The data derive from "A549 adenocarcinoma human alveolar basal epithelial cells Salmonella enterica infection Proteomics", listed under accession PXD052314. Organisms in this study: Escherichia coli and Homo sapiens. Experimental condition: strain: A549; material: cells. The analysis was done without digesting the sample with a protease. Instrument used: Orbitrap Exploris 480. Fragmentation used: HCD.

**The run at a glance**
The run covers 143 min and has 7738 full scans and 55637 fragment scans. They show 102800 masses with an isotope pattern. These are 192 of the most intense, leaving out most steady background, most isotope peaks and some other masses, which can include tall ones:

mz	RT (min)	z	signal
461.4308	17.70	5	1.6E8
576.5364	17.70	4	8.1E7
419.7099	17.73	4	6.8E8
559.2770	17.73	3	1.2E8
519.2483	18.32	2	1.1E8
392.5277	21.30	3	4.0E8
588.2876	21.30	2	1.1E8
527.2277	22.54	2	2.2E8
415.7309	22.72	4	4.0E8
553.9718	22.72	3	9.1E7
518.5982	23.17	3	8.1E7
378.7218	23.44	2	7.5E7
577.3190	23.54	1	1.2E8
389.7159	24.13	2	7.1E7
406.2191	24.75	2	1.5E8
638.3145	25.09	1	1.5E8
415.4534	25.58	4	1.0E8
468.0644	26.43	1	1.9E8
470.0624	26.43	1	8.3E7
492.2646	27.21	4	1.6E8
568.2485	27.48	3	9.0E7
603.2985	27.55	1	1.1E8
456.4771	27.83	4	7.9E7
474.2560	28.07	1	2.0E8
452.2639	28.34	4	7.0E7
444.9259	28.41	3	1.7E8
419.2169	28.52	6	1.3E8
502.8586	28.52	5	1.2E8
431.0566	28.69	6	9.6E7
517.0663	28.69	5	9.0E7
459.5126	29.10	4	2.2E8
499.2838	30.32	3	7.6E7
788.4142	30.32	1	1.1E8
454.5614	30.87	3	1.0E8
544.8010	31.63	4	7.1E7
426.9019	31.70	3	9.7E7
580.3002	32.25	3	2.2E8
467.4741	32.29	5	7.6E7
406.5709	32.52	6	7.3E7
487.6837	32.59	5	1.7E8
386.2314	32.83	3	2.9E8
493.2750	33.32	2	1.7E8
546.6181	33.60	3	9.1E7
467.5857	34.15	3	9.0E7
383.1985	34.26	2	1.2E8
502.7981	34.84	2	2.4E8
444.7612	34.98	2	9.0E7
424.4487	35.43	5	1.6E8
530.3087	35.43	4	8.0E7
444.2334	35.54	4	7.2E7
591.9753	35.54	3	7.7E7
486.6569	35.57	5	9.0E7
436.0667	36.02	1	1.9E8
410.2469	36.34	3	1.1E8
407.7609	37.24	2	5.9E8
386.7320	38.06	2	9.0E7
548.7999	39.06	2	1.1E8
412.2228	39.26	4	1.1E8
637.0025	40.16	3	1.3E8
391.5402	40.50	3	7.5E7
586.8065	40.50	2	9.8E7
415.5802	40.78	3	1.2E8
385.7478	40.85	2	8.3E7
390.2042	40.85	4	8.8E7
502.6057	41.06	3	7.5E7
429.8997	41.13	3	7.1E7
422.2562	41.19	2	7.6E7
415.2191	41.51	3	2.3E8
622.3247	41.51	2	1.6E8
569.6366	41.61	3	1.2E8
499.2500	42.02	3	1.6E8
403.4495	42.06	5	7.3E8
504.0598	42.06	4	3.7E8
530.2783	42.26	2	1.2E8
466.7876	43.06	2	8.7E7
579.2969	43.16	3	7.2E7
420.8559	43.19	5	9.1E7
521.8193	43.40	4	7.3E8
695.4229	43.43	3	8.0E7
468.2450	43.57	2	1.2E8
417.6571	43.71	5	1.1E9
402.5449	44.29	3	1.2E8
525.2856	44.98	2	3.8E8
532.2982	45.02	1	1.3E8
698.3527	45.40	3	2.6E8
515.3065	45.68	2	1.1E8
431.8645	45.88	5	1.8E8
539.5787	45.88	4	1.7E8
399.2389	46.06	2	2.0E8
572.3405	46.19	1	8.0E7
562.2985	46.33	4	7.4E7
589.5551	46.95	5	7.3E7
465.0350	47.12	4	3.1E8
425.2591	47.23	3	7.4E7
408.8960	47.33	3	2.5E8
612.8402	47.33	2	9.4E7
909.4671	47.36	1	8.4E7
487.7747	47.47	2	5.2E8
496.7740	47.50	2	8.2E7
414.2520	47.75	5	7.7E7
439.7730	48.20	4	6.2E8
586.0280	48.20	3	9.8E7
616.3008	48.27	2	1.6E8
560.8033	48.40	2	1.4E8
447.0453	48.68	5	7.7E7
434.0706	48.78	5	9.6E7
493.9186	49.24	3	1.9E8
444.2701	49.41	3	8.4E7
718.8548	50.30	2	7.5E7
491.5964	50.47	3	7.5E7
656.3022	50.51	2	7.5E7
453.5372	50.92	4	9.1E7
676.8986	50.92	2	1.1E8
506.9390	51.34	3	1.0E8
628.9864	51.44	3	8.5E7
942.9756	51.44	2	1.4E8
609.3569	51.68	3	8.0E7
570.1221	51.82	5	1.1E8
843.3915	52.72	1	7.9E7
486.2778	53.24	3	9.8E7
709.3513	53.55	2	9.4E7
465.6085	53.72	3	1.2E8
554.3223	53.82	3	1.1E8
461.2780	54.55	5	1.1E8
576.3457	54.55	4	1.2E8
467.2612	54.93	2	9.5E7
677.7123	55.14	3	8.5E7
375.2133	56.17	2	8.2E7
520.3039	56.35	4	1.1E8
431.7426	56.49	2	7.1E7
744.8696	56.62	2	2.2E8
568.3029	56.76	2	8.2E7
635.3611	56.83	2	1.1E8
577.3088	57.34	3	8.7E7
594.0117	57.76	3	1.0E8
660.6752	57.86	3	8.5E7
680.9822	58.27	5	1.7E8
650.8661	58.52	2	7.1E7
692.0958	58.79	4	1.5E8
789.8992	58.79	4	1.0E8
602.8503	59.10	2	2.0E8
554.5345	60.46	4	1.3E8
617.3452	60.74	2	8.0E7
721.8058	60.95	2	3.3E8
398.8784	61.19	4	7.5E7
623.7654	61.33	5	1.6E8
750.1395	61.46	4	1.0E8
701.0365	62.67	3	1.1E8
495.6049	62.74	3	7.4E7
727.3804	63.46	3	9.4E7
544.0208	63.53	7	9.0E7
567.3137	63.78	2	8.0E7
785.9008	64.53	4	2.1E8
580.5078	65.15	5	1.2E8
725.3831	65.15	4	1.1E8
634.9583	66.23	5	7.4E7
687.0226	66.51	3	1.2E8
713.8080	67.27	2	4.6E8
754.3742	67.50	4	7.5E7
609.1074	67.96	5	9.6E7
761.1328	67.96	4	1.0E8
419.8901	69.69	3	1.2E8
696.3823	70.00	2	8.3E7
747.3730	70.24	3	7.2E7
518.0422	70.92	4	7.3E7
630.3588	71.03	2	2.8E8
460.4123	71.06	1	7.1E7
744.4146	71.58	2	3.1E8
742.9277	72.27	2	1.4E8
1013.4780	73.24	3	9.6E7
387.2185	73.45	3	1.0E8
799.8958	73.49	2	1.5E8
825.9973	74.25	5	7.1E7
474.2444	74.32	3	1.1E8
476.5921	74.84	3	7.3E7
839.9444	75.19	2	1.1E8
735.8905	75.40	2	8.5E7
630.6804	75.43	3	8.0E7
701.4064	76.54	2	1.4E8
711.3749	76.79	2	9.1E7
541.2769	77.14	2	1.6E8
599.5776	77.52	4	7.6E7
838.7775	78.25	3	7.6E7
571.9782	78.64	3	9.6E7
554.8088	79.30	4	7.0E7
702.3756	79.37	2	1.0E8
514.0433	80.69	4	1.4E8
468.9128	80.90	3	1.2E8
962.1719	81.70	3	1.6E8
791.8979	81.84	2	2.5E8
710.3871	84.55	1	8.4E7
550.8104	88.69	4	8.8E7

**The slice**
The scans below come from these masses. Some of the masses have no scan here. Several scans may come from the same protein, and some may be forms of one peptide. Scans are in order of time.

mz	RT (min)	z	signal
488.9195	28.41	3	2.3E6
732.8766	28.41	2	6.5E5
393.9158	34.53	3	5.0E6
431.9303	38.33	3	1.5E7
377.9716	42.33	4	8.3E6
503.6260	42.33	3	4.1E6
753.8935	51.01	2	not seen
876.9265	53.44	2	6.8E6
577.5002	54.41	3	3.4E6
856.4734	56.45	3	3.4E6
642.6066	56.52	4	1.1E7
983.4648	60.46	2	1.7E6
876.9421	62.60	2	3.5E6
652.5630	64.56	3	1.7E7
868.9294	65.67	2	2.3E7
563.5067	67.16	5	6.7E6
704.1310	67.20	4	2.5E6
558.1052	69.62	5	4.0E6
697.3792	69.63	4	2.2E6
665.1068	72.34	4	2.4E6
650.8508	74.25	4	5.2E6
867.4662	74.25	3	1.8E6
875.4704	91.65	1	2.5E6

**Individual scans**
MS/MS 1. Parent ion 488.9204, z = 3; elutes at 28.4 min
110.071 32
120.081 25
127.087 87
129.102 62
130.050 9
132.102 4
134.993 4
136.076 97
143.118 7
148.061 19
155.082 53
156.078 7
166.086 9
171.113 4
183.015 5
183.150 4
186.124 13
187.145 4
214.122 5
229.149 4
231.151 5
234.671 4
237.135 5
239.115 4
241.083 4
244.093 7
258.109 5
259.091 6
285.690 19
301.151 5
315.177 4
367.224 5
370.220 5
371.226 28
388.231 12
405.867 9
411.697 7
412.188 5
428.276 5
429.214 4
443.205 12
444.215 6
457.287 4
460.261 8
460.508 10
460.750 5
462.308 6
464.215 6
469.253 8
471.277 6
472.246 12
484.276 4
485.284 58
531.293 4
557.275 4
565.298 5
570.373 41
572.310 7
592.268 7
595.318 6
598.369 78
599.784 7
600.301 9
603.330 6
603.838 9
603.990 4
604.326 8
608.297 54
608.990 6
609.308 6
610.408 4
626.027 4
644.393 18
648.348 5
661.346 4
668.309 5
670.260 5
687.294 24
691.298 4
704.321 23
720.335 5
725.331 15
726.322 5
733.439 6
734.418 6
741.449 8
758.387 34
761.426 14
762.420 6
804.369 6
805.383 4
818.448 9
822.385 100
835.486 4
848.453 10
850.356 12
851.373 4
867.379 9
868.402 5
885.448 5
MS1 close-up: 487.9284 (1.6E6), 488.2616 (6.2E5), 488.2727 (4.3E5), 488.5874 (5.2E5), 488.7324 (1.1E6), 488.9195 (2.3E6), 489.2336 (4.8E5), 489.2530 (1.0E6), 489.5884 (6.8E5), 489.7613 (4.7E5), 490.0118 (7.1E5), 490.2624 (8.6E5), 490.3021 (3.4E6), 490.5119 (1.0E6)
Peaks accounted for: y1-H2O = 130.050, imm. Y = 136.076, y1 = 148.061, y2-H2O = 258.109, y2-NH3 = 259.091, GKD internal = 301.151, b3 = 315.177, a5 = 457.287, YGKD internal = 464.215, b5 = 485.284, b10(2+) = 531.293, a6 = 570.373, b11(2+) = 595.318, b6 = 598.369, y6-NH3 = 687.294, y6 = 704.321, a7 = 733.439, b7 = 761.426, b8 = 818.448, y7-NH3 = 850.356, y7 = 867.379
Putative IDs:
1. GRTLGLYGKDQQE (0.99)

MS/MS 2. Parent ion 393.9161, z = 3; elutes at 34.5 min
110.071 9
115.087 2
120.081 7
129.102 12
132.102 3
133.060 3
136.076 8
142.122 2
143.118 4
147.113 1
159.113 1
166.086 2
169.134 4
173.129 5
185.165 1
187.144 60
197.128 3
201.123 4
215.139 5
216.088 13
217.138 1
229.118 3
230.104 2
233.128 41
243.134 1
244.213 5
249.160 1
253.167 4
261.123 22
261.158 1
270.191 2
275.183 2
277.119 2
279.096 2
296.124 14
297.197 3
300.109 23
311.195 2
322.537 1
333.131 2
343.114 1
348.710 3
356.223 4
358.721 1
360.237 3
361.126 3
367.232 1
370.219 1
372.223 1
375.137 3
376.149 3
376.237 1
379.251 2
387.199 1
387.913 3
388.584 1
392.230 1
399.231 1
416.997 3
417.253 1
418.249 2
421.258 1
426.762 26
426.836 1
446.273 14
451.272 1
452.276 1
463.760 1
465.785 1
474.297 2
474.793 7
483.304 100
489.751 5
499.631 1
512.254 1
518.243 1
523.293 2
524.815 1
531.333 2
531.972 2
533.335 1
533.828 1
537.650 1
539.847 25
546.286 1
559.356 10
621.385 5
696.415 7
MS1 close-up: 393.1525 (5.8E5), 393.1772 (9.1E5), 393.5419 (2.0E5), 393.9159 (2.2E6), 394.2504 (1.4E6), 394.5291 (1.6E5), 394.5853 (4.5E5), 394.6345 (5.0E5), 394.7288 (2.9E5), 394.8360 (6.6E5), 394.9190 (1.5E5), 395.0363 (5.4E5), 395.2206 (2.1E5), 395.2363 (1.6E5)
Peaks accounted for: imm. H = 110.071, y1 = 132.102, a2 = 187.144, b2-H2O = 197.128, b2 = 215.139, LR internal = 270.191, b5(2+) = 311.195, y8(3+) = 322.537, y6(2+) = 348.710, y3-NH3 = 372.223, prec-H2O(3+) = 387.913, y7-NH3(2+) = 418.249, y7(2+) = 426.762, y4 = 446.273, b8-NH3(2+) = 465.785, b8(2+) = 474.297, y8-NH3(2+) = 474.793, y8(2+) = 483.304, y9-NH3(2+) = 531.333, y9(2+) = 539.847, y5 = 559.356, b5 = 621.385, y6 = 696.415
Putative IDs:
1. TILRHLGRTL (0.99)

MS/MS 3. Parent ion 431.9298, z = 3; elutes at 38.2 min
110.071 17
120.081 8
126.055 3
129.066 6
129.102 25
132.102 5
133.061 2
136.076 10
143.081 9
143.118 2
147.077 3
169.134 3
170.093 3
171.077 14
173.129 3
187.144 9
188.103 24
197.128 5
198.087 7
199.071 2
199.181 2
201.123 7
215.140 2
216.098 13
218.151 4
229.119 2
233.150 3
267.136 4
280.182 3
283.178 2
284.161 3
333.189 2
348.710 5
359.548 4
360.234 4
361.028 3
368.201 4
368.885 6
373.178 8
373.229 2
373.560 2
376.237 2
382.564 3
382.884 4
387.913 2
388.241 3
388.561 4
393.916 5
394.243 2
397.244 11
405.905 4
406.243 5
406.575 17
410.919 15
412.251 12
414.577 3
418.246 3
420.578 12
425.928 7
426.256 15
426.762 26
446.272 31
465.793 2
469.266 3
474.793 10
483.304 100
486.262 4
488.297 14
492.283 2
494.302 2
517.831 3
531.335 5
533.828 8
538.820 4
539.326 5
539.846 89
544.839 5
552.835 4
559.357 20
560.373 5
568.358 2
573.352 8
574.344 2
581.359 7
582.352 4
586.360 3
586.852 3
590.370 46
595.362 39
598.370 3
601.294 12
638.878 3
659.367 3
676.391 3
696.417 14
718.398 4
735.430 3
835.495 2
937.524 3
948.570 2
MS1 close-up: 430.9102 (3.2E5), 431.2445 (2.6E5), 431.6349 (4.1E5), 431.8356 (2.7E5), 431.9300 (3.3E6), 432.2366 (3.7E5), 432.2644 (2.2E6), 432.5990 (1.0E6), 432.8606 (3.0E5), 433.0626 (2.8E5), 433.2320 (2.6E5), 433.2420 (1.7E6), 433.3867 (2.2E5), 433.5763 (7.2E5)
Compared with scan 2, the neutral mass is about 114.04 Da heavier. Shared peaks include that scan's y1, y4, y5, y6, y6(2+), y7(2+), y8(2+) and y9(2+). Moved by the same mass: that scan's b5 to 735.430 (b6 here).
Peaks accounted for: imm. H = 110.071, y1 = 132.102, a2 = 188.103, b2-H2O = 198.087, b2-NH3 = 199.071, y2-H2O = 215.140, b2 = 216.098, y2 = 233.150, y5(2+) = 280.182, y6(2+) = 348.710, y9(3+) = 360.234, y10(3+) = 393.916, y7-NH3(2+) = 418.246, prec-H2O(3+) = 425.928, prec-NH3(3+) = 426.256, y7(2+) = 426.762, y4 = 446.272, y8-NH3(2+) = 474.793, y8(2+) = 483.304, y9-NH3(2+) = 531.335, y9(2+) = 539.846, y5 = 559.357, y10-H2O(2+) = 581.359, y10(2+) = 590.370, b5 = 598.370, y6 = 696.417, b6-NH3 = 718.398, b6 = 735.430, y7-NH3 = 835.495, y8-NH3 = 948.570
Putative IDs:
1. NTILRHLGRTL (0.99)

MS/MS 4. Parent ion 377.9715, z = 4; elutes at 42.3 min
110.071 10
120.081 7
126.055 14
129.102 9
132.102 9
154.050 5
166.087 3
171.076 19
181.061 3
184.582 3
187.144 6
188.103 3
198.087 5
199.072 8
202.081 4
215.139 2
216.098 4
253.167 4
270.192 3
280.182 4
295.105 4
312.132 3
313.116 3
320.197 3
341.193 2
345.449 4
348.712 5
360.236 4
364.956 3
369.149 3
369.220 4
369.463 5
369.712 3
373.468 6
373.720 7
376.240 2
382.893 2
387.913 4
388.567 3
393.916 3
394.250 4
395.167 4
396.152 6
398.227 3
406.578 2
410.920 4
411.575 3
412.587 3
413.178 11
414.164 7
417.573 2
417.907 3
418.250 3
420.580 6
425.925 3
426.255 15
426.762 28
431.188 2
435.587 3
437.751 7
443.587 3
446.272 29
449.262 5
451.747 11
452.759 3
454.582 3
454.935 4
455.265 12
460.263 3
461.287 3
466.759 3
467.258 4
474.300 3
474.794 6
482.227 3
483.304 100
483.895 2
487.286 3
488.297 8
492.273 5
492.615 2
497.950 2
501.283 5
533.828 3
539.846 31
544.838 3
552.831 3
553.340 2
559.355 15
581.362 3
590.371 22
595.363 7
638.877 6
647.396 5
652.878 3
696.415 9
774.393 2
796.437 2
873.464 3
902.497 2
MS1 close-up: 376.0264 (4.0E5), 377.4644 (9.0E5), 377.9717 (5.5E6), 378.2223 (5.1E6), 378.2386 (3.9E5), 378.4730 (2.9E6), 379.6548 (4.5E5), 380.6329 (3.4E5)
Relative to scan 3, this peptide measures about 215.09 Da heavier. Recurring here: that scan's y6, y6(2+), y7(2+), y8(2+), y9(2+), y9(3+), y10(2+) and y10(3+). Moved by the same mass: that scan's b2 to 431.188 (b4 here).
Peaks accounted for: imm. H = 110.071, y1 = 132.102, a2 = 188.103, b2-H2O = 198.087, b2-NH3 = 199.072, SN internal = 202.081, y2-H2O = 215.139, b2 = 216.098, LR internal = 270.192, y5(2+) = 280.182, b3-H2O = 312.132, b3-NH3 = 313.116, y6(2+) = 348.712, y9(3+) = 360.236, prec-H2O(4+) = 373.468, prec-NH3(4+) = 373.720, y10(3+) = 393.916, y10(3+) isotope = 394.250, b7-H2O(2+) = 398.227, b4-H2O = 413.178, b4-NH3 = 414.164, y7-NH3(2+) = 418.250, y7(2+) = 426.762, b4 = 431.188, y4 = 446.272, b8-H2O(2+) = 466.759, y8-H2O(2+) = 474.300, y8-NH3(2+) = 474.794, y8(2+) = 483.304, y9(2+) = 539.846, y5 = 559.355, y10-H2O(2+) = 581.362, y10(2+) = 590.371, y11(2+) = 647.396, y6 = 696.415, b7-NH3 = 796.437
Putative IDs:
1. QSNTILRHLGRTL (0.99)

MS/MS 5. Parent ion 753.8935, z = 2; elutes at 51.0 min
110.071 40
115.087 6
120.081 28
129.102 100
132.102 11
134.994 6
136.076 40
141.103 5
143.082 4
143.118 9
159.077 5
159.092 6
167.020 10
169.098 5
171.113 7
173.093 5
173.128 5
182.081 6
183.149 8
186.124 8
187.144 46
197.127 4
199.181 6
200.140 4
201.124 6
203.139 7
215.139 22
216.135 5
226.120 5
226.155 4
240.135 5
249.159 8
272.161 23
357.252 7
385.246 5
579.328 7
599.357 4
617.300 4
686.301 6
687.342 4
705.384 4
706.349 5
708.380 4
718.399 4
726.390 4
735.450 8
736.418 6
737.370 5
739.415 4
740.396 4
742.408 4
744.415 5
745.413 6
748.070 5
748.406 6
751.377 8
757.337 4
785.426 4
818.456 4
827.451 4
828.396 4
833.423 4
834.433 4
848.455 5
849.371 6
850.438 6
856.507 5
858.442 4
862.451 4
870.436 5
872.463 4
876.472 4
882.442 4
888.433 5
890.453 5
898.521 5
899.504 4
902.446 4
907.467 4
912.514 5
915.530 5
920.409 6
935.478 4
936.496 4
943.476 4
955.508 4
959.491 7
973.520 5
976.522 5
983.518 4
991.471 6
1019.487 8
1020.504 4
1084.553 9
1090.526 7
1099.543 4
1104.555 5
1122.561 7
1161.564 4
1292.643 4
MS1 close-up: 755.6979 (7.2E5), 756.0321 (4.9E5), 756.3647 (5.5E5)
Peaks accounted for: y1 = 132.102, imm. Y = 136.076, a2 = 187.144, b2-H2O = 197.127, y2 = 203.139, b2 = 215.139, b3 = 272.161, a4 = 357.252, b4 = 385.246, b11(2+) = 617.300, y7-NH3 = 757.337, b8 = 848.455, y8 = 902.446, y9 = 959.491, b9 = 976.522, b10 = 1104.555, y10 = 1122.561, y12 = 1292.643
Putative IDs:
1. TLGLYGKDQQEAAL (0.99)

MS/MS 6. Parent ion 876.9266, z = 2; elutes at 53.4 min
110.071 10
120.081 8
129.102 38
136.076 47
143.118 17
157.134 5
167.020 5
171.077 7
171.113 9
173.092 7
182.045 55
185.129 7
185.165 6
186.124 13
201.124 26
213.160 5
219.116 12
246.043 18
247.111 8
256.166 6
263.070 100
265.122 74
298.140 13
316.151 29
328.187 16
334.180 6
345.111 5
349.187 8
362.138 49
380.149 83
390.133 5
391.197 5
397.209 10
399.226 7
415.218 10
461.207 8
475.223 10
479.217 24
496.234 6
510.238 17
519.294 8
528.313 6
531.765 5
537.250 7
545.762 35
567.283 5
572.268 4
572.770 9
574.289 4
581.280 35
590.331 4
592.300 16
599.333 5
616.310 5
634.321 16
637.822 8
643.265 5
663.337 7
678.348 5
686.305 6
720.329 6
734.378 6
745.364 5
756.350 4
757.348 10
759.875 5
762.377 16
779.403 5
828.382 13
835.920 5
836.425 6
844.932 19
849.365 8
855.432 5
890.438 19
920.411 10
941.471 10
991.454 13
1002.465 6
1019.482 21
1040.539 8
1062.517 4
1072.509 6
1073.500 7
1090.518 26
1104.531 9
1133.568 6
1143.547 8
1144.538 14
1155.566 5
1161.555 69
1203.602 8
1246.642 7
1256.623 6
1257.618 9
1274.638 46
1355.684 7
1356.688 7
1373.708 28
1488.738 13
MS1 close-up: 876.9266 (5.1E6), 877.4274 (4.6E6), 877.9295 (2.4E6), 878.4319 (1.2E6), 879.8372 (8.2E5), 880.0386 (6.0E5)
Peaks accounted for: imm. Y = 136.076, a2 = 143.118, AL-CO internal = 157.134, b2 = 171.113, AL internal = 185.129, LV-CO internal = 185.165, GK internal = 186.124, y2-CH4SO = 201.124, LV internal = 213.160, y2-H2O = 247.111, AAL internal = 256.166, DM[Oxidation] internal = 263.070, y2 = 265.122, y3-CH4SO = 316.151, LVD internal = 328.187, b3 = 334.180, YGK internal = 349.187, y3-H2O = 362.138, y3 = 380.149, b4 = 391.197, ALVD internal = 399.226, y4-CH4SO = 415.218, y4-H2O = 461.207, LVDM[Oxidation] internal = 475.223, y4 = 479.217, b9(2+) = 510.238, b5 = 519.294, b10-NH3(2+) = 537.250, b10(2+) = 545.762, b11-NH3(2+) = 572.770, y5-H2O = 574.289, b11(2+) = 581.280, y5 = 592.300, b6-H2O = 616.310, b6 = 634.321, b12(2+) = 637.822, y6 = 663.337, b13-H2O(2+) = 678.348, y7 = 734.378, b7 = 762.377, prec-CH4SO(2+) = 844.932, b8 = 890.438, b9 = 1019.482, a10 = 1062.517, b10-H2O = 1072.509, b10-NH3 = 1073.500, b10 = 1090.518, b11-H2O = 1143.547, b11-NH3 = 1144.538, b11 = 1161.555, a12 = 1246.642, b12-H2O = 1256.623, b12-NH3 = 1257.618, b12 = 1274.638, b13-H2O = 1355.684, b13-NH3 = 1356.688, b13 = 1373.708, b14 = 1488.738
Putative IDs:
1. GLYGKDQQEAALVDM[Oxidation]V (0.99)

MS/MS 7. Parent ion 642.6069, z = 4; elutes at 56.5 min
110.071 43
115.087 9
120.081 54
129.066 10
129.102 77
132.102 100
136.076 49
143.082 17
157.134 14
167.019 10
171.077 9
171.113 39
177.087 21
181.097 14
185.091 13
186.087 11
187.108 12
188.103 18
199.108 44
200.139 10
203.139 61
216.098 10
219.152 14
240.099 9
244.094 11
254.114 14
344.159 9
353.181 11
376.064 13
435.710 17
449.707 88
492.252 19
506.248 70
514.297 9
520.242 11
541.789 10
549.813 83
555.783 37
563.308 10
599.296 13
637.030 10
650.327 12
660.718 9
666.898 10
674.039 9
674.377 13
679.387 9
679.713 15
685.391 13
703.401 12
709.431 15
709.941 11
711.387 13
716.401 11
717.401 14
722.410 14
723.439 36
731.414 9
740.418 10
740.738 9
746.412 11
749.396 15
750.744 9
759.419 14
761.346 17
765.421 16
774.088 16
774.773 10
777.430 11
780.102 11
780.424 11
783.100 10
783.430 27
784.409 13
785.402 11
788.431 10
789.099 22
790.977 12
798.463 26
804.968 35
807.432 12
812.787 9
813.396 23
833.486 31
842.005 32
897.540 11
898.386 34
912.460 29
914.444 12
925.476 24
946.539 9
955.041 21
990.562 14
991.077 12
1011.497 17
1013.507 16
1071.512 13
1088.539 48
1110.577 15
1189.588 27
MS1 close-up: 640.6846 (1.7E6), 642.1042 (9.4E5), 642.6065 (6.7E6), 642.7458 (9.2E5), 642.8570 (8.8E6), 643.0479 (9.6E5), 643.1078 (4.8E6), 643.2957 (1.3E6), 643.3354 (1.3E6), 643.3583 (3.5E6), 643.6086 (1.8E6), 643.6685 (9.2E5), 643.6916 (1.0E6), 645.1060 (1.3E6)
Peaks accounted for: imm. H = 110.071, y1 = 132.102, imm. Y = 136.076, a2 = 188.103, y2 = 203.139, b2 = 216.098, b17(3+) = 637.030, b12(2+) = 666.898, b18(3+) = 679.713, b6-H2O = 717.401, b19(3+) = 722.410, b13(2+) = 723.439, b20(3+) = 765.421, b21(3+) = 789.099, b14(2+) = 804.968, b22(3+) = 812.787, b15(2+) = 833.486, b16(2+) = 897.540, b17-NH3(2+) = 946.539, b17(2+) = 955.041
Putative IDs:
1. NTILRHLGRTLGLYGKDQQEAAL (0.99)

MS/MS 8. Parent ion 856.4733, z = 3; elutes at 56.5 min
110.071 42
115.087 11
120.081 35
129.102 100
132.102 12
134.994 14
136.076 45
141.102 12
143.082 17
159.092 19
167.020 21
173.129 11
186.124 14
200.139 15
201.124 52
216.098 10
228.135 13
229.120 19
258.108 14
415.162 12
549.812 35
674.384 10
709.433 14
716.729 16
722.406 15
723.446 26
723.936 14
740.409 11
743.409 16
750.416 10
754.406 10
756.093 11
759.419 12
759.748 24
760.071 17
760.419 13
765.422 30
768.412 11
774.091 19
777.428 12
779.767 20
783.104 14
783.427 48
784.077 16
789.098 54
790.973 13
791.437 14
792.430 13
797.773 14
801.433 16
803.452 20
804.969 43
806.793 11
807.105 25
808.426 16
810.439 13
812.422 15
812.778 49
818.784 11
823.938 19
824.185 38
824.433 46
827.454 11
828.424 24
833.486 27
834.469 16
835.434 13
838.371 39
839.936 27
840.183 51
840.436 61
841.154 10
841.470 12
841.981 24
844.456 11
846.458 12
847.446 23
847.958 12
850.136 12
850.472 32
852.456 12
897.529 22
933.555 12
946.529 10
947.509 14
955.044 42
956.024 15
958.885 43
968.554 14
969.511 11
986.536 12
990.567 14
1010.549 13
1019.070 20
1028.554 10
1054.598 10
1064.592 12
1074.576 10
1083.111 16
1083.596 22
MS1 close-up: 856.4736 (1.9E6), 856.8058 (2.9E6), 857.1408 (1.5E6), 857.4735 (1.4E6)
The same neutral mass as scan 7, at another charge and at about the same time. The peaks in common include scan 7's b2, b13(2+), b14(2+), b15(2+), b16(2+), b17(2+) and y1.
Peaks accounted for: imm. H = 110.071, y1 = 132.102, imm. Y = 136.076, b2 = 216.098, b13(2+) = 723.446, b14(2+) = 804.969, b15(2+) = 833.486, prec-H2O(3+) = 850.472, b16(2+) = 897.529, b17-NH3(2+) = 946.529, b17(2+) = 955.044, b18-NH3(2+) = 1010.549, b18(2+) = 1019.070, b19-NH3(2+) = 1074.576, b19(2+) = 1083.111
Putative IDs:
1. NTILRHLGRTLGLYGKDQQEAAL (0.90)

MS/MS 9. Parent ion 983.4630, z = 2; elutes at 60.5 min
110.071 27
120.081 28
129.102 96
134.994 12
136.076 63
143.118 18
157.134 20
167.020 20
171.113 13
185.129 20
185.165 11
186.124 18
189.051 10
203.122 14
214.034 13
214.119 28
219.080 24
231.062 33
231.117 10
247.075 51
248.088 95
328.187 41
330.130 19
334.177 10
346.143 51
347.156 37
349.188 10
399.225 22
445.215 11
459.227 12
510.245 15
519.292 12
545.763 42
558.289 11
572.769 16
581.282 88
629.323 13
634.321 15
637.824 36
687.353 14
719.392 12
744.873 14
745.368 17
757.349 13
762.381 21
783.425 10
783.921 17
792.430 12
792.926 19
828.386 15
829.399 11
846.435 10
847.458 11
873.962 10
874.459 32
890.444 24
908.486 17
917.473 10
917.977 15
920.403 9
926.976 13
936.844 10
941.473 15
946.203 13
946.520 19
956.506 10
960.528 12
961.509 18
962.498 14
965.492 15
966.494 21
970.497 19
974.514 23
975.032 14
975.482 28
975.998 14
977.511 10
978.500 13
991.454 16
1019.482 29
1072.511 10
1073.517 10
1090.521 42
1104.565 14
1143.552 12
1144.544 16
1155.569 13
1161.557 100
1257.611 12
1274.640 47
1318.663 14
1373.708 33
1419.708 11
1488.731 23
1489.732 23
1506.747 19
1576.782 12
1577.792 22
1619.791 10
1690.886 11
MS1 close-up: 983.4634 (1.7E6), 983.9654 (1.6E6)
Against scan 6, the neutral mass is about 213.07 Da heavier. Shared peaks include that scan's b10, b10(2+), b11, b11(2+), b12, b12(2+), b13 and b14.
Peaks accounted for: imm. Y = 136.076, a2 = 143.118, AL-CO internal = 157.134, b2 = 171.113, AL internal = 185.129, GK internal = 186.124, MV-CO internal = 203.122, VN internal = 214.119, DM-CO internal = 219.080, y2-NH3 = 231.062, MV internal = 231.117, DM internal = 247.075, y2 = 248.088, LVD internal = 328.187, y3-NH3 = 330.130, b3 = 334.177, VDM internal = 346.143, y3 = 347.156, YGK internal = 349.188, ALVD internal = 399.225, VDMV internal = 445.215, LVDM internal = 459.227, b9(2+) = 510.245, b5 = 519.292, b10(2+) = 545.763, b11-NH3(2+) = 572.769, b11(2+) = 581.282, b6 = 634.321, b12(2+) = 637.824, b13(2+) = 687.353, b14(2+) = 744.873, b7 = 762.381, b8 = 890.444, b9 = 1019.482, b10-H2O = 1072.511, b10-H2O isotope = 1073.517, b10 = 1090.521, b11-H2O = 1143.552, b11 = 1161.557, b12-NH3 = 1257.611, b12 = 1274.640, b13 = 1373.708, b14 = 1488.731, b14 isotope = 1489.732, b15 = 1619.791
Putative IDs:
1. GLYGKDQQEAALVDMVND (0.99)

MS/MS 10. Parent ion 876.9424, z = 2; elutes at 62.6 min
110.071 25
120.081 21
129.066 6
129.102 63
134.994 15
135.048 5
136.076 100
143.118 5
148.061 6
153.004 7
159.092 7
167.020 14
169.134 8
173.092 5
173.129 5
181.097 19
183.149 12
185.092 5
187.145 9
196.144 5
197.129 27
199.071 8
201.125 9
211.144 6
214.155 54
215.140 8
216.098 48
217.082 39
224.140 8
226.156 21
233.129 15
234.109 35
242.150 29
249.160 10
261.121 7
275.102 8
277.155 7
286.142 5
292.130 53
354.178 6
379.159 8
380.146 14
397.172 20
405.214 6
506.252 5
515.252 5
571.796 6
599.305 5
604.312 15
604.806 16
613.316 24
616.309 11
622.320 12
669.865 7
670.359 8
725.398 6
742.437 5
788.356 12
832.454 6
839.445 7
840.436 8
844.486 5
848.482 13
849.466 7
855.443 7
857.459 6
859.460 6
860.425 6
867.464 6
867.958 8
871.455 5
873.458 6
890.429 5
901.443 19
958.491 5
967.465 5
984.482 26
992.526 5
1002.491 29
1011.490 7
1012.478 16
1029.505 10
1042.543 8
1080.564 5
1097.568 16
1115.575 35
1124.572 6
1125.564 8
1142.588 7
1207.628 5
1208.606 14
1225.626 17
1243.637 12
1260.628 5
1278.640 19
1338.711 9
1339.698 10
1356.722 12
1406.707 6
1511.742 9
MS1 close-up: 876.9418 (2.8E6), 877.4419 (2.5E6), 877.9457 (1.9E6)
Peaks accounted for: imm. F = 120.081, imm. Y = 136.076, LP-CO internal = 183.149, LT-CO internal = 187.145, LT-H2O internal = 197.129, LP internal = 211.144, a2 = 214.155, LT internal = 215.140, y2-H2O = 216.098, y2-NH3 = 217.082, b2-H2O = 224.140, PK internal = 226.156, y2 = 234.109, b2 = 242.150, LY-CO internal = 249.160, LY internal = 277.155, GDL internal = 286.142, YQ internal = 292.130, y3-H2O = 379.159, y3-NH3 = 380.146, y3 = 397.172, LYQ internal = 405.214, b9-H2O(2+) = 506.252, b9(2+) = 515.252, b10(2+) = 571.796, b11-H2O(2+) = 613.316, PKFQD internal = 616.309, b11(2+) = 622.320, b12-H2O(2+) = 669.865, b6-NH3 = 725.398, b7-H2O = 839.445, b7-NH3 = 840.436, b7 = 857.459, b9-H2O = 1011.490, b9-NH3 = 1012.478, b9 = 1029.505, b10-H2O = 1124.572, b10-NH3 = 1125.564, b10 = 1142.588, b11-H2O = 1225.626, b11 = 1243.637, b12-H2O = 1338.711, b12-NH3 = 1339.698, b12 = 1356.722, y13 = 1511.742
Putative IDs:
1. QLPKFQDGDLTLYQS (0.99)

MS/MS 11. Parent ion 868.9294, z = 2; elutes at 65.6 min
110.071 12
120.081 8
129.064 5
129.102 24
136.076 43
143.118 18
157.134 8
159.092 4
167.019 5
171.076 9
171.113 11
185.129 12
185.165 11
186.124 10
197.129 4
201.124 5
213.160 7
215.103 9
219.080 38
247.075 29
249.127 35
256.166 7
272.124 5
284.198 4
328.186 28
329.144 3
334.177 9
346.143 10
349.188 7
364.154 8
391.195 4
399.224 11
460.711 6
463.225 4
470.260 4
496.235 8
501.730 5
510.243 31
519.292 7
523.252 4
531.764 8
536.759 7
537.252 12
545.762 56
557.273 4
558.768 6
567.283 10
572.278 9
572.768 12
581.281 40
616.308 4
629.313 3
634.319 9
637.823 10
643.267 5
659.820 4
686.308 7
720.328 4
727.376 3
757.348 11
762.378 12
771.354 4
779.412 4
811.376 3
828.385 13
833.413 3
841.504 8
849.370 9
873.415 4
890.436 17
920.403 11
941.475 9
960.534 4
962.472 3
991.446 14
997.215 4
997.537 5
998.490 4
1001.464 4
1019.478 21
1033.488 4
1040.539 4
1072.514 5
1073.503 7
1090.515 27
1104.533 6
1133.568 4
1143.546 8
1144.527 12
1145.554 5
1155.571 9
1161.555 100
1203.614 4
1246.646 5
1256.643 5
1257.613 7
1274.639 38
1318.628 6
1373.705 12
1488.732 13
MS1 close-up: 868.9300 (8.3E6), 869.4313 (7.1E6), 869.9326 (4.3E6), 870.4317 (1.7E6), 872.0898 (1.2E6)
Relative to scan 6, this peptide measures about 15.99 Da lighter. The peaks in common include that scan's b10, b10(2+), b11, b11(2+), b12, b12(2+), b13 and b14. Shifted by that mass: that scan's y2 to 249.127, y3 to 364.154, y4 to 463.225.
Peaks accounted for: imm. Y = 136.076, a2 = 143.118, AL-CO internal = 157.134, b2 = 171.113, AL internal = 185.129, LV-CO internal = 185.165, GK internal = 186.124, LV internal = 213.160, VD internal = 215.103, DM-CO internal = 219.080, DM internal = 247.075, y2 = 249.127, AAL internal = 256.166, EAA internal = 272.124, ALV internal = 284.198, LVD internal = 328.186, QEA internal = 329.144, b3 = 334.177, y3-H2O = 346.143, YGK internal = 349.188, y3 = 364.154, b4 = 391.195, ALVD internal = 399.224, y4 = 463.225, b9-NH3(2+) = 501.730, b9(2+) = 510.243, b5 = 519.292, b10-H2O(2+) = 536.759, b10-NH3(2+) = 537.252, b10(2+) = 545.762, b11-H2O(2+) = 572.278, b11-NH3(2+) = 572.768, b11(2+) = 581.281, b6-H2O = 616.308, b12-NH3(2+) = 629.313, b6 = 634.319, b12(2+) = 637.823, b7 = 762.378, b8-NH3 = 873.415, b8 = 890.436, b9-H2O = 1001.464, b9 = 1019.478, b10-H2O = 1072.514, b10 = 1090.515, b11-H2O = 1143.546, b11-NH3 = 1144.527, b11 = 1161.555, a12 = 1246.646, b12-NH3 = 1257.613, b12 = 1274.639, b13 = 1373.705, b14 = 1488.732
Putative IDs:
1. GLYGKDQQEAALVDMV (0.99)

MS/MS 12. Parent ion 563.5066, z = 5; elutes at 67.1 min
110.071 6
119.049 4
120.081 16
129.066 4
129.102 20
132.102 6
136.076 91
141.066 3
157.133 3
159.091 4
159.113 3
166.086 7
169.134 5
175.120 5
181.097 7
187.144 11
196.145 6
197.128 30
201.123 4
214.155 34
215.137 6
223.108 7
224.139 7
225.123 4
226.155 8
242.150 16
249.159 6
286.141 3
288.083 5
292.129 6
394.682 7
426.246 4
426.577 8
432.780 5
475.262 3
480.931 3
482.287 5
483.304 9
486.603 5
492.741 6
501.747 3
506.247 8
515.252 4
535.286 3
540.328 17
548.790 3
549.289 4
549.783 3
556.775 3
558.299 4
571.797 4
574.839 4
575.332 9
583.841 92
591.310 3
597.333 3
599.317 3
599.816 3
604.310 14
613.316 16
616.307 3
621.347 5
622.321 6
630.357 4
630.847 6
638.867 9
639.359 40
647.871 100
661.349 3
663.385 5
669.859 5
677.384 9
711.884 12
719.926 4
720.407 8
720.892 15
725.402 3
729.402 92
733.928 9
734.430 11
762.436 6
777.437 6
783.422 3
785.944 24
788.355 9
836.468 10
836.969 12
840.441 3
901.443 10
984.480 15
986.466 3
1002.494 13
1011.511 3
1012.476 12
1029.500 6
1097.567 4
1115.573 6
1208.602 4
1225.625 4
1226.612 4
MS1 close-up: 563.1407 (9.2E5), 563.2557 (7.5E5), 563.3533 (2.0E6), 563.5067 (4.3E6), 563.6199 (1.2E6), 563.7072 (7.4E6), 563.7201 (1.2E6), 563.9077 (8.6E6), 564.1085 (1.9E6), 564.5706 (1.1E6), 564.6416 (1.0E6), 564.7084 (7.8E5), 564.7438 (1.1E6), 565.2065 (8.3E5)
Compared with scan 10, the neutral mass is about 1060.63 Da heavier. The peaks in common include that scan's b2, b9, b9(2+), b10(2+) and b11(2+).
Peaks accounted for: imm. H = 110.071, imm. F = 120.081, imm. Y = 136.076, y1 = 175.120, a2 = 214.155, b2-H2O = 224.139, b2-NH3 = 225.123, PK internal = 226.155, b2 = 242.150, GDL internal = 286.141, DGD internal = 288.083, YQ internal = 292.129, y7(2+) = 432.780, y4 = 482.287, y8(2+) = 483.304, y12(3+) = 486.603, b9-H2O(2+) = 506.247, b9(2+) = 515.252, y9(2+) = 540.328, b10(2+) = 571.797, y10-H2O(2+) = 574.839, y10-NH3(2+) = 575.332, y10(2+) = 583.841, b11-H2O(2+) = 613.316, PKFQD internal = 616.307, b11(2+) = 622.321, y11-H2O(2+) = 638.867, y11-NH3(2+) = 639.359, y11(2+) = 647.871, b12-H2O(2+) = 669.859, y12-NH3(2+) = 720.892, b6-NH3 = 725.402, y12(2+) = 729.402, y13-NH3(2+) = 777.437, y13(2+) = 785.944, y14(2+) = 836.468, y14(2+) isotope = 836.969, b9-NH3 = 1012.476, b9 = 1029.500, b11-H2O = 1225.625, b11-NH3 = 1226.612
Putative IDs:
1. QLPKFQDGDLTLYQSNTILRHLGR (0.99)

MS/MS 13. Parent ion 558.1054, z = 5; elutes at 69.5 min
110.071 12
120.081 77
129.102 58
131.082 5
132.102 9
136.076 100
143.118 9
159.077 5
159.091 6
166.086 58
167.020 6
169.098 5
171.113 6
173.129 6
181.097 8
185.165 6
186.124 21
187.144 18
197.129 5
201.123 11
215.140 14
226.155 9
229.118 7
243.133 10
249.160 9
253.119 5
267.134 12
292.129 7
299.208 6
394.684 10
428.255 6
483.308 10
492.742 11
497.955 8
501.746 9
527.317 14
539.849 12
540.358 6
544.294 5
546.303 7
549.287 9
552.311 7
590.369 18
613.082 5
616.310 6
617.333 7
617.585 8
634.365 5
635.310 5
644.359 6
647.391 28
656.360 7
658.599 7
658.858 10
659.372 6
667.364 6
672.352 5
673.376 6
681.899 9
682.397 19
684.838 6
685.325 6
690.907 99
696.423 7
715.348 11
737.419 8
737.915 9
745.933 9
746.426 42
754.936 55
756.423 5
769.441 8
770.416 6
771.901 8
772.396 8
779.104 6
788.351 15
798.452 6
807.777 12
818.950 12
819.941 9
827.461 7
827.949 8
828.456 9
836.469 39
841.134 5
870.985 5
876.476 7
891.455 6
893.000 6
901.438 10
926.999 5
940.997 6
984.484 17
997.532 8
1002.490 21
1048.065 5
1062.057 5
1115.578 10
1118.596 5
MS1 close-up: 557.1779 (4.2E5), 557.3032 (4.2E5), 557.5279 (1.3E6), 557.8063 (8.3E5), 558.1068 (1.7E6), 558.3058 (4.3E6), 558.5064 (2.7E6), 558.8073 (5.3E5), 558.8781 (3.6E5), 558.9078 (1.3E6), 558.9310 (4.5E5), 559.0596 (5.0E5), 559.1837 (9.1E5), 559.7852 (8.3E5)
Compared with scan 4, the neutral mass is about 1277.63 Da heavier. The peaks in common include that scan's y1, y6, y8(2+), y9(2+), y10(2+) and y11(2+).
Peaks accounted for: imm. H = 110.071, imm. F = 120.081, y1 = 132.102, imm. Y = 136.076, LG-CO internal = 143.118, LG internal = 171.113, y3-H2O(2+) = 186.124, DL-CO internal = 201.123, y2-H2O = 215.140, b2 = 226.155, DL internal = 229.118, YQ internal = 292.129, b7(2+) = 394.684, y4-H2O = 428.255, y8(2+) = 483.308, b9-H2O(2+) = 492.742, b9(2+) = 501.746, y9(2+) = 539.849, b10-H2O(2+) = 549.287, y10(2+) = 590.369, b5 = 616.310, y11(2+) = 647.391, y12-H2O(2+) = 681.899, y12-NH3(2+) = 682.397, y12(2+) = 690.907, y6 = 696.423, y13-H2O(2+) = 745.933, y13-NH3(2+) = 746.426, y13(2+) = 754.936, b7 = 788.351, y14-H2O(2+) = 827.461, y14-NH3(2+) = 827.949, y14-NH3(2+) isotope = 828.456, y14(2+) = 836.469, y15(2+) = 893.000, b8 = 901.438, b9-H2O = 984.484, b9 = 1002.490, b10 = 1115.578
Putative IDs:
1. PKFQDGDLTLYQSNTILRHLGRTL (0.99)

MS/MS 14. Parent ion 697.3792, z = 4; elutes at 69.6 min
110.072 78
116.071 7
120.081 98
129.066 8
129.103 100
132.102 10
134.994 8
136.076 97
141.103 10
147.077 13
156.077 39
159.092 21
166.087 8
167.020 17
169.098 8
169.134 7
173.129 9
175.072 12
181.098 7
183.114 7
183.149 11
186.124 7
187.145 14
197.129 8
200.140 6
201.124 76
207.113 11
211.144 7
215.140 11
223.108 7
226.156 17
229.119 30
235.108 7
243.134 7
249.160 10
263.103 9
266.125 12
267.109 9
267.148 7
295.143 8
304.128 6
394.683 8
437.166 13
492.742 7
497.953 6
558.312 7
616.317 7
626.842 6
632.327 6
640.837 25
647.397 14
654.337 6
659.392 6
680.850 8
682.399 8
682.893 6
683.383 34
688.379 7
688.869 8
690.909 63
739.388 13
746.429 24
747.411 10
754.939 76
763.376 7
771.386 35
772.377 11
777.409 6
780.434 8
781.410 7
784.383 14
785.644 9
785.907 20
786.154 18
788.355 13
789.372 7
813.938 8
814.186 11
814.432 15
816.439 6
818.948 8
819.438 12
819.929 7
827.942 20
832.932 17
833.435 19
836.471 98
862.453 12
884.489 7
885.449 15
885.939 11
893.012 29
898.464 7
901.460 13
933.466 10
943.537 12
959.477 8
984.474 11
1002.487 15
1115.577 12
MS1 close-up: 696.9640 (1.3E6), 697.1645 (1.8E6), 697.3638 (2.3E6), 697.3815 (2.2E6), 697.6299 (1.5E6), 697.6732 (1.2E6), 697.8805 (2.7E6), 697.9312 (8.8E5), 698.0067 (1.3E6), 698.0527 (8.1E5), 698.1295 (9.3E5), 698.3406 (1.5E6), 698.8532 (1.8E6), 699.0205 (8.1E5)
The same neutral mass as scan 13, in a different charge state and at about the same time. The peaks in common include scan 13's b9, b10, y1, y11(2+), y12(2+), y13(2+), y14(2+) and y15(2+).
Peaks accounted for: imm. H = 110.072, imm. F = 120.081, y1 = 132.102, imm. Y = 136.076, y3-H2O(2+) = 186.124, DL-CO internal = 201.124, y2-H2O = 215.140, b2 = 226.156, DL internal = 229.119, b7(2+) = 394.683, b9-H2O(2+) = 492.742, b5 = 616.317, y11(2+) = 647.397, y12-NH3(2+) = 682.399, y12(2+) = 690.909, y13-NH3(2+) = 746.429, y13(2+) = 754.939, b7 = 788.355, y14(2+) = 836.471, y15(2+) = 893.012, y16(2+) = 943.537, b9-H2O = 984.474, b9 = 1002.487, b10 = 1115.577
Putative IDs:
1. PKFQDGDLTLYQSNTILRHLGRTL (0.90)

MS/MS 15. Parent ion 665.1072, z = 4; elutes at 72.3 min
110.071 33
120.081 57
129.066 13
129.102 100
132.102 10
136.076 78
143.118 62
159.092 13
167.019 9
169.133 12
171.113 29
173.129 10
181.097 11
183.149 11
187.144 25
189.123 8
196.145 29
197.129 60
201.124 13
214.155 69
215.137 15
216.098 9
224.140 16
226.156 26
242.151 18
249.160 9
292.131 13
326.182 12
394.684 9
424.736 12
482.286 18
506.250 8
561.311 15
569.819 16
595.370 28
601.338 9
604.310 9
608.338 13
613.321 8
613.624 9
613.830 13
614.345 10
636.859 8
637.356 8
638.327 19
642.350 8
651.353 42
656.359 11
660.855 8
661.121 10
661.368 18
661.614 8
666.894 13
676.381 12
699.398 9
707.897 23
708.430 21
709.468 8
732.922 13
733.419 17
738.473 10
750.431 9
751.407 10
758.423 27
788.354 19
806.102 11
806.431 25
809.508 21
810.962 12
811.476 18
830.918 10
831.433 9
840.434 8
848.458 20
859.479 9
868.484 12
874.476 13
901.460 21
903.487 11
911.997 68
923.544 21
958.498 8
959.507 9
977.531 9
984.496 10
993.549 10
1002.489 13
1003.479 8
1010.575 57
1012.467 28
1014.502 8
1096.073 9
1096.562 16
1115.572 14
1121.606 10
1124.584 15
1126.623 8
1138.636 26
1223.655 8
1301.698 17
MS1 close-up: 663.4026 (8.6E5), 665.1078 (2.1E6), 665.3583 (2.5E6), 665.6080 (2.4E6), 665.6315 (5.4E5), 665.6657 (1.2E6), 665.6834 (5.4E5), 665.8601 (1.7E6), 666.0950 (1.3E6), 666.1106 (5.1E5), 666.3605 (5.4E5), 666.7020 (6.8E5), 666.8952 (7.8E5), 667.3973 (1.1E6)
Against scan 12, the neutral mass is about 156.10 Da lighter. The peaks in common include scan 12's b2. Moved by the same mass, divided by the ion's charge: scan 12's y4 to 326.182 (y3 here), y11(2+) to 569.819 (y10(2+) here), y12(2+) to 651.353 (y11(2+) here), y13(2+) to 707.897 (y12(2+) here), y14(2+) to 758.423 (y13(2+) here).
Peaks accounted for: imm. H = 110.071, imm. F = 120.081, imm. Y = 136.076, y2-H2O = 171.113, y2 = 189.123, a2 = 214.155, QS internal = 216.098, b2-H2O = 224.140, PK internal = 226.156, b2 = 242.151, YQ internal = 292.131, y3 = 326.182, y4 = 482.286, b9-H2O(2+) = 506.250, y10-NH3(2+) = 561.311, y10(2+) = 569.819, y5 = 595.370, b11-H2O(2+) = 613.321, y11-H2O(2+) = 642.350, y11(2+) = 651.353, prec-NH3(4+) = 660.855, y12(2+) = 707.897, y13(2+) = 758.423, y21(3+) = 806.102, y21(3+) isotope = 806.431, y7 = 809.508, b7-NH3 = 840.434, y8 = 923.544, y17(2+) = 958.498, y9-NH3 = 993.549, y9 = 1010.575, b9-NH3 = 1012.467, y19(2+) = 1096.073, y10-NH3 = 1121.606, b10-H2O = 1124.584, y10 = 1138.636, y11 = 1301.698
Putative IDs:
1. QLPKFQDGDLTLYQSNTILRHLG (0.99)

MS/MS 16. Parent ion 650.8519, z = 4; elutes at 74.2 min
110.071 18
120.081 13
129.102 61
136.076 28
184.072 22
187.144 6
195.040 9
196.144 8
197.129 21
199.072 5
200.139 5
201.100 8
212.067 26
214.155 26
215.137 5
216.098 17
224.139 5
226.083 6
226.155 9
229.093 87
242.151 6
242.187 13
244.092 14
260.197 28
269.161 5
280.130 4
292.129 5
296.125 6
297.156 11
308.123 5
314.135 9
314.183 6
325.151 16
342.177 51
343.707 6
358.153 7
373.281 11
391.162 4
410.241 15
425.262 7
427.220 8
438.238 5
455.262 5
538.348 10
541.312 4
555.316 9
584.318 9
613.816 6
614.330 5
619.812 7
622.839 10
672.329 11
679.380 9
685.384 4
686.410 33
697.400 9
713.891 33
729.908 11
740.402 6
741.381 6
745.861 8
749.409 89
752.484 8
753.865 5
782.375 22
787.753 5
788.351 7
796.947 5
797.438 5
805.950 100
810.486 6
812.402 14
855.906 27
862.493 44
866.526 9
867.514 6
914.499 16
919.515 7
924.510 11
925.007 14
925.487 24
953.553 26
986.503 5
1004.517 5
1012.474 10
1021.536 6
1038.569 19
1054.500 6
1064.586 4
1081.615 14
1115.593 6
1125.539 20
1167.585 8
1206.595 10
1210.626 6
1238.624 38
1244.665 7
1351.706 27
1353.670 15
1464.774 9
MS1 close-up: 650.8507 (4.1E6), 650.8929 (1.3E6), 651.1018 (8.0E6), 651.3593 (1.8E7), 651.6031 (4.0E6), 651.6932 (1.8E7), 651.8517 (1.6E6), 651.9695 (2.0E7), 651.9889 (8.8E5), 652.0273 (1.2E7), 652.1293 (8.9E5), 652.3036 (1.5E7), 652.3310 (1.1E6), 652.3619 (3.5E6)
Against scan 15, the neutral mass is about 57.02 Da lighter. Recurring here: that scan's b2. Moved by the same mass: that scan's y3 to 269.161 (y2 here), y4 to 425.262 (y3 here), y5 to 538.348 (y4 here), y7 to 752.484 (y6 here), y8 to 866.526 (y7 here).
Peaks accounted for: imm. H = 110.071, imm. F = 120.081, imm. Y = 136.076, a2 = 214.155, b2-H2O = 224.139, b2 = 242.151, y2 = 269.161, y3 = 425.262, y4 = 538.348, y9(2+) = 541.312, y10-NH3(2+) = 614.330, y10(2+) = 622.839, y11(2+) = 679.380, y12(2+) = 729.908, y6 = 752.484, y7 = 866.526, y8 = 953.553, b9-NH3 = 1012.474, y9-NH3 = 1064.586, y9 = 1081.615, y10 = 1244.665
Putative IDs:
1. QLPKFQDGDLTLYQSNTILRHL (0.99)
Probably co-isolated: NNLLAGLRGEPMPSELKL/3 at m/z 651.36, with b2 = 229.093, y2 = 260.197, b3 = 342.177, y3 = 373.281, b4 = 455.262, y6 = 686.410, y8 = 914.499, b10 = 1038.569

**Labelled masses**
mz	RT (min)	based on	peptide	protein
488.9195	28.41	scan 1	GRTLGLYGKDQQE	GSTP1
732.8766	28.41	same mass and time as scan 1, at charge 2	GRTLGLYGKDQQE	GSTP1
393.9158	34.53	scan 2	TILRHLGRTL	GSTP1
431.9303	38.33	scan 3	NTILRHLGRTL	GSTP1
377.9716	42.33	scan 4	QSNTILRHLGRTL	GSTP1
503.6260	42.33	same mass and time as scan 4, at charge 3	QSNTILRHLGRTL	GSTP1
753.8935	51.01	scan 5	TLGLYGKDQQEAAL	GSTP1
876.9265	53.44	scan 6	GLYGKDQQEAALVDM[Oxidation]V	GSTP1
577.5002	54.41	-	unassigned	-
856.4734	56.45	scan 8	NTILRHLGRTLGLYGKDQQEAAL	GSTP1
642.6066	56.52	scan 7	NTILRHLGRTLGLYGKDQQEAAL	GSTP1
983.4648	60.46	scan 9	GLYGKDQQEAALVDMVND	GSTP1
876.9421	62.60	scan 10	QLPKFQDGDLTLYQS	GSTP1
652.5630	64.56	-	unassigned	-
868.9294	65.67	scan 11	GLYGKDQQEAALVDMV	GSTP1
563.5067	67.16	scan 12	QLPKFQDGDLTLYQSNTILRHLGR	GSTP1
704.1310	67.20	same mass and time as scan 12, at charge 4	QLPKFQDGDLTLYQSNTILRHLGR	GSTP1
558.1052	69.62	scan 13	PKFQDGDLTLYQSNTILRHLGRTL	GSTP1
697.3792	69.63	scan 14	PKFQDGDLTLYQSNTILRHLGRTL	GSTP1
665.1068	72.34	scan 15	QLPKFQDGDLTLYQSNTILRHLG	GSTP1
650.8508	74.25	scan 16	QLPKFQDGDLTLYQSNTILRHL	GSTP1
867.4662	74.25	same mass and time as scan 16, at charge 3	QLPKFQDGDLTLYQSNTILRHL	GSTP1
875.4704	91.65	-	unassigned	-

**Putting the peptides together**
- Scans 1, 2, 3, 4, 5, 6, 7, 8, 9, 10, 11, 12, 13, 14, 15 and 16: 13 peptides of Glutathione S-transferase P (GSTP1, P09211). These scans cover residues 52-95 of its 210 residues.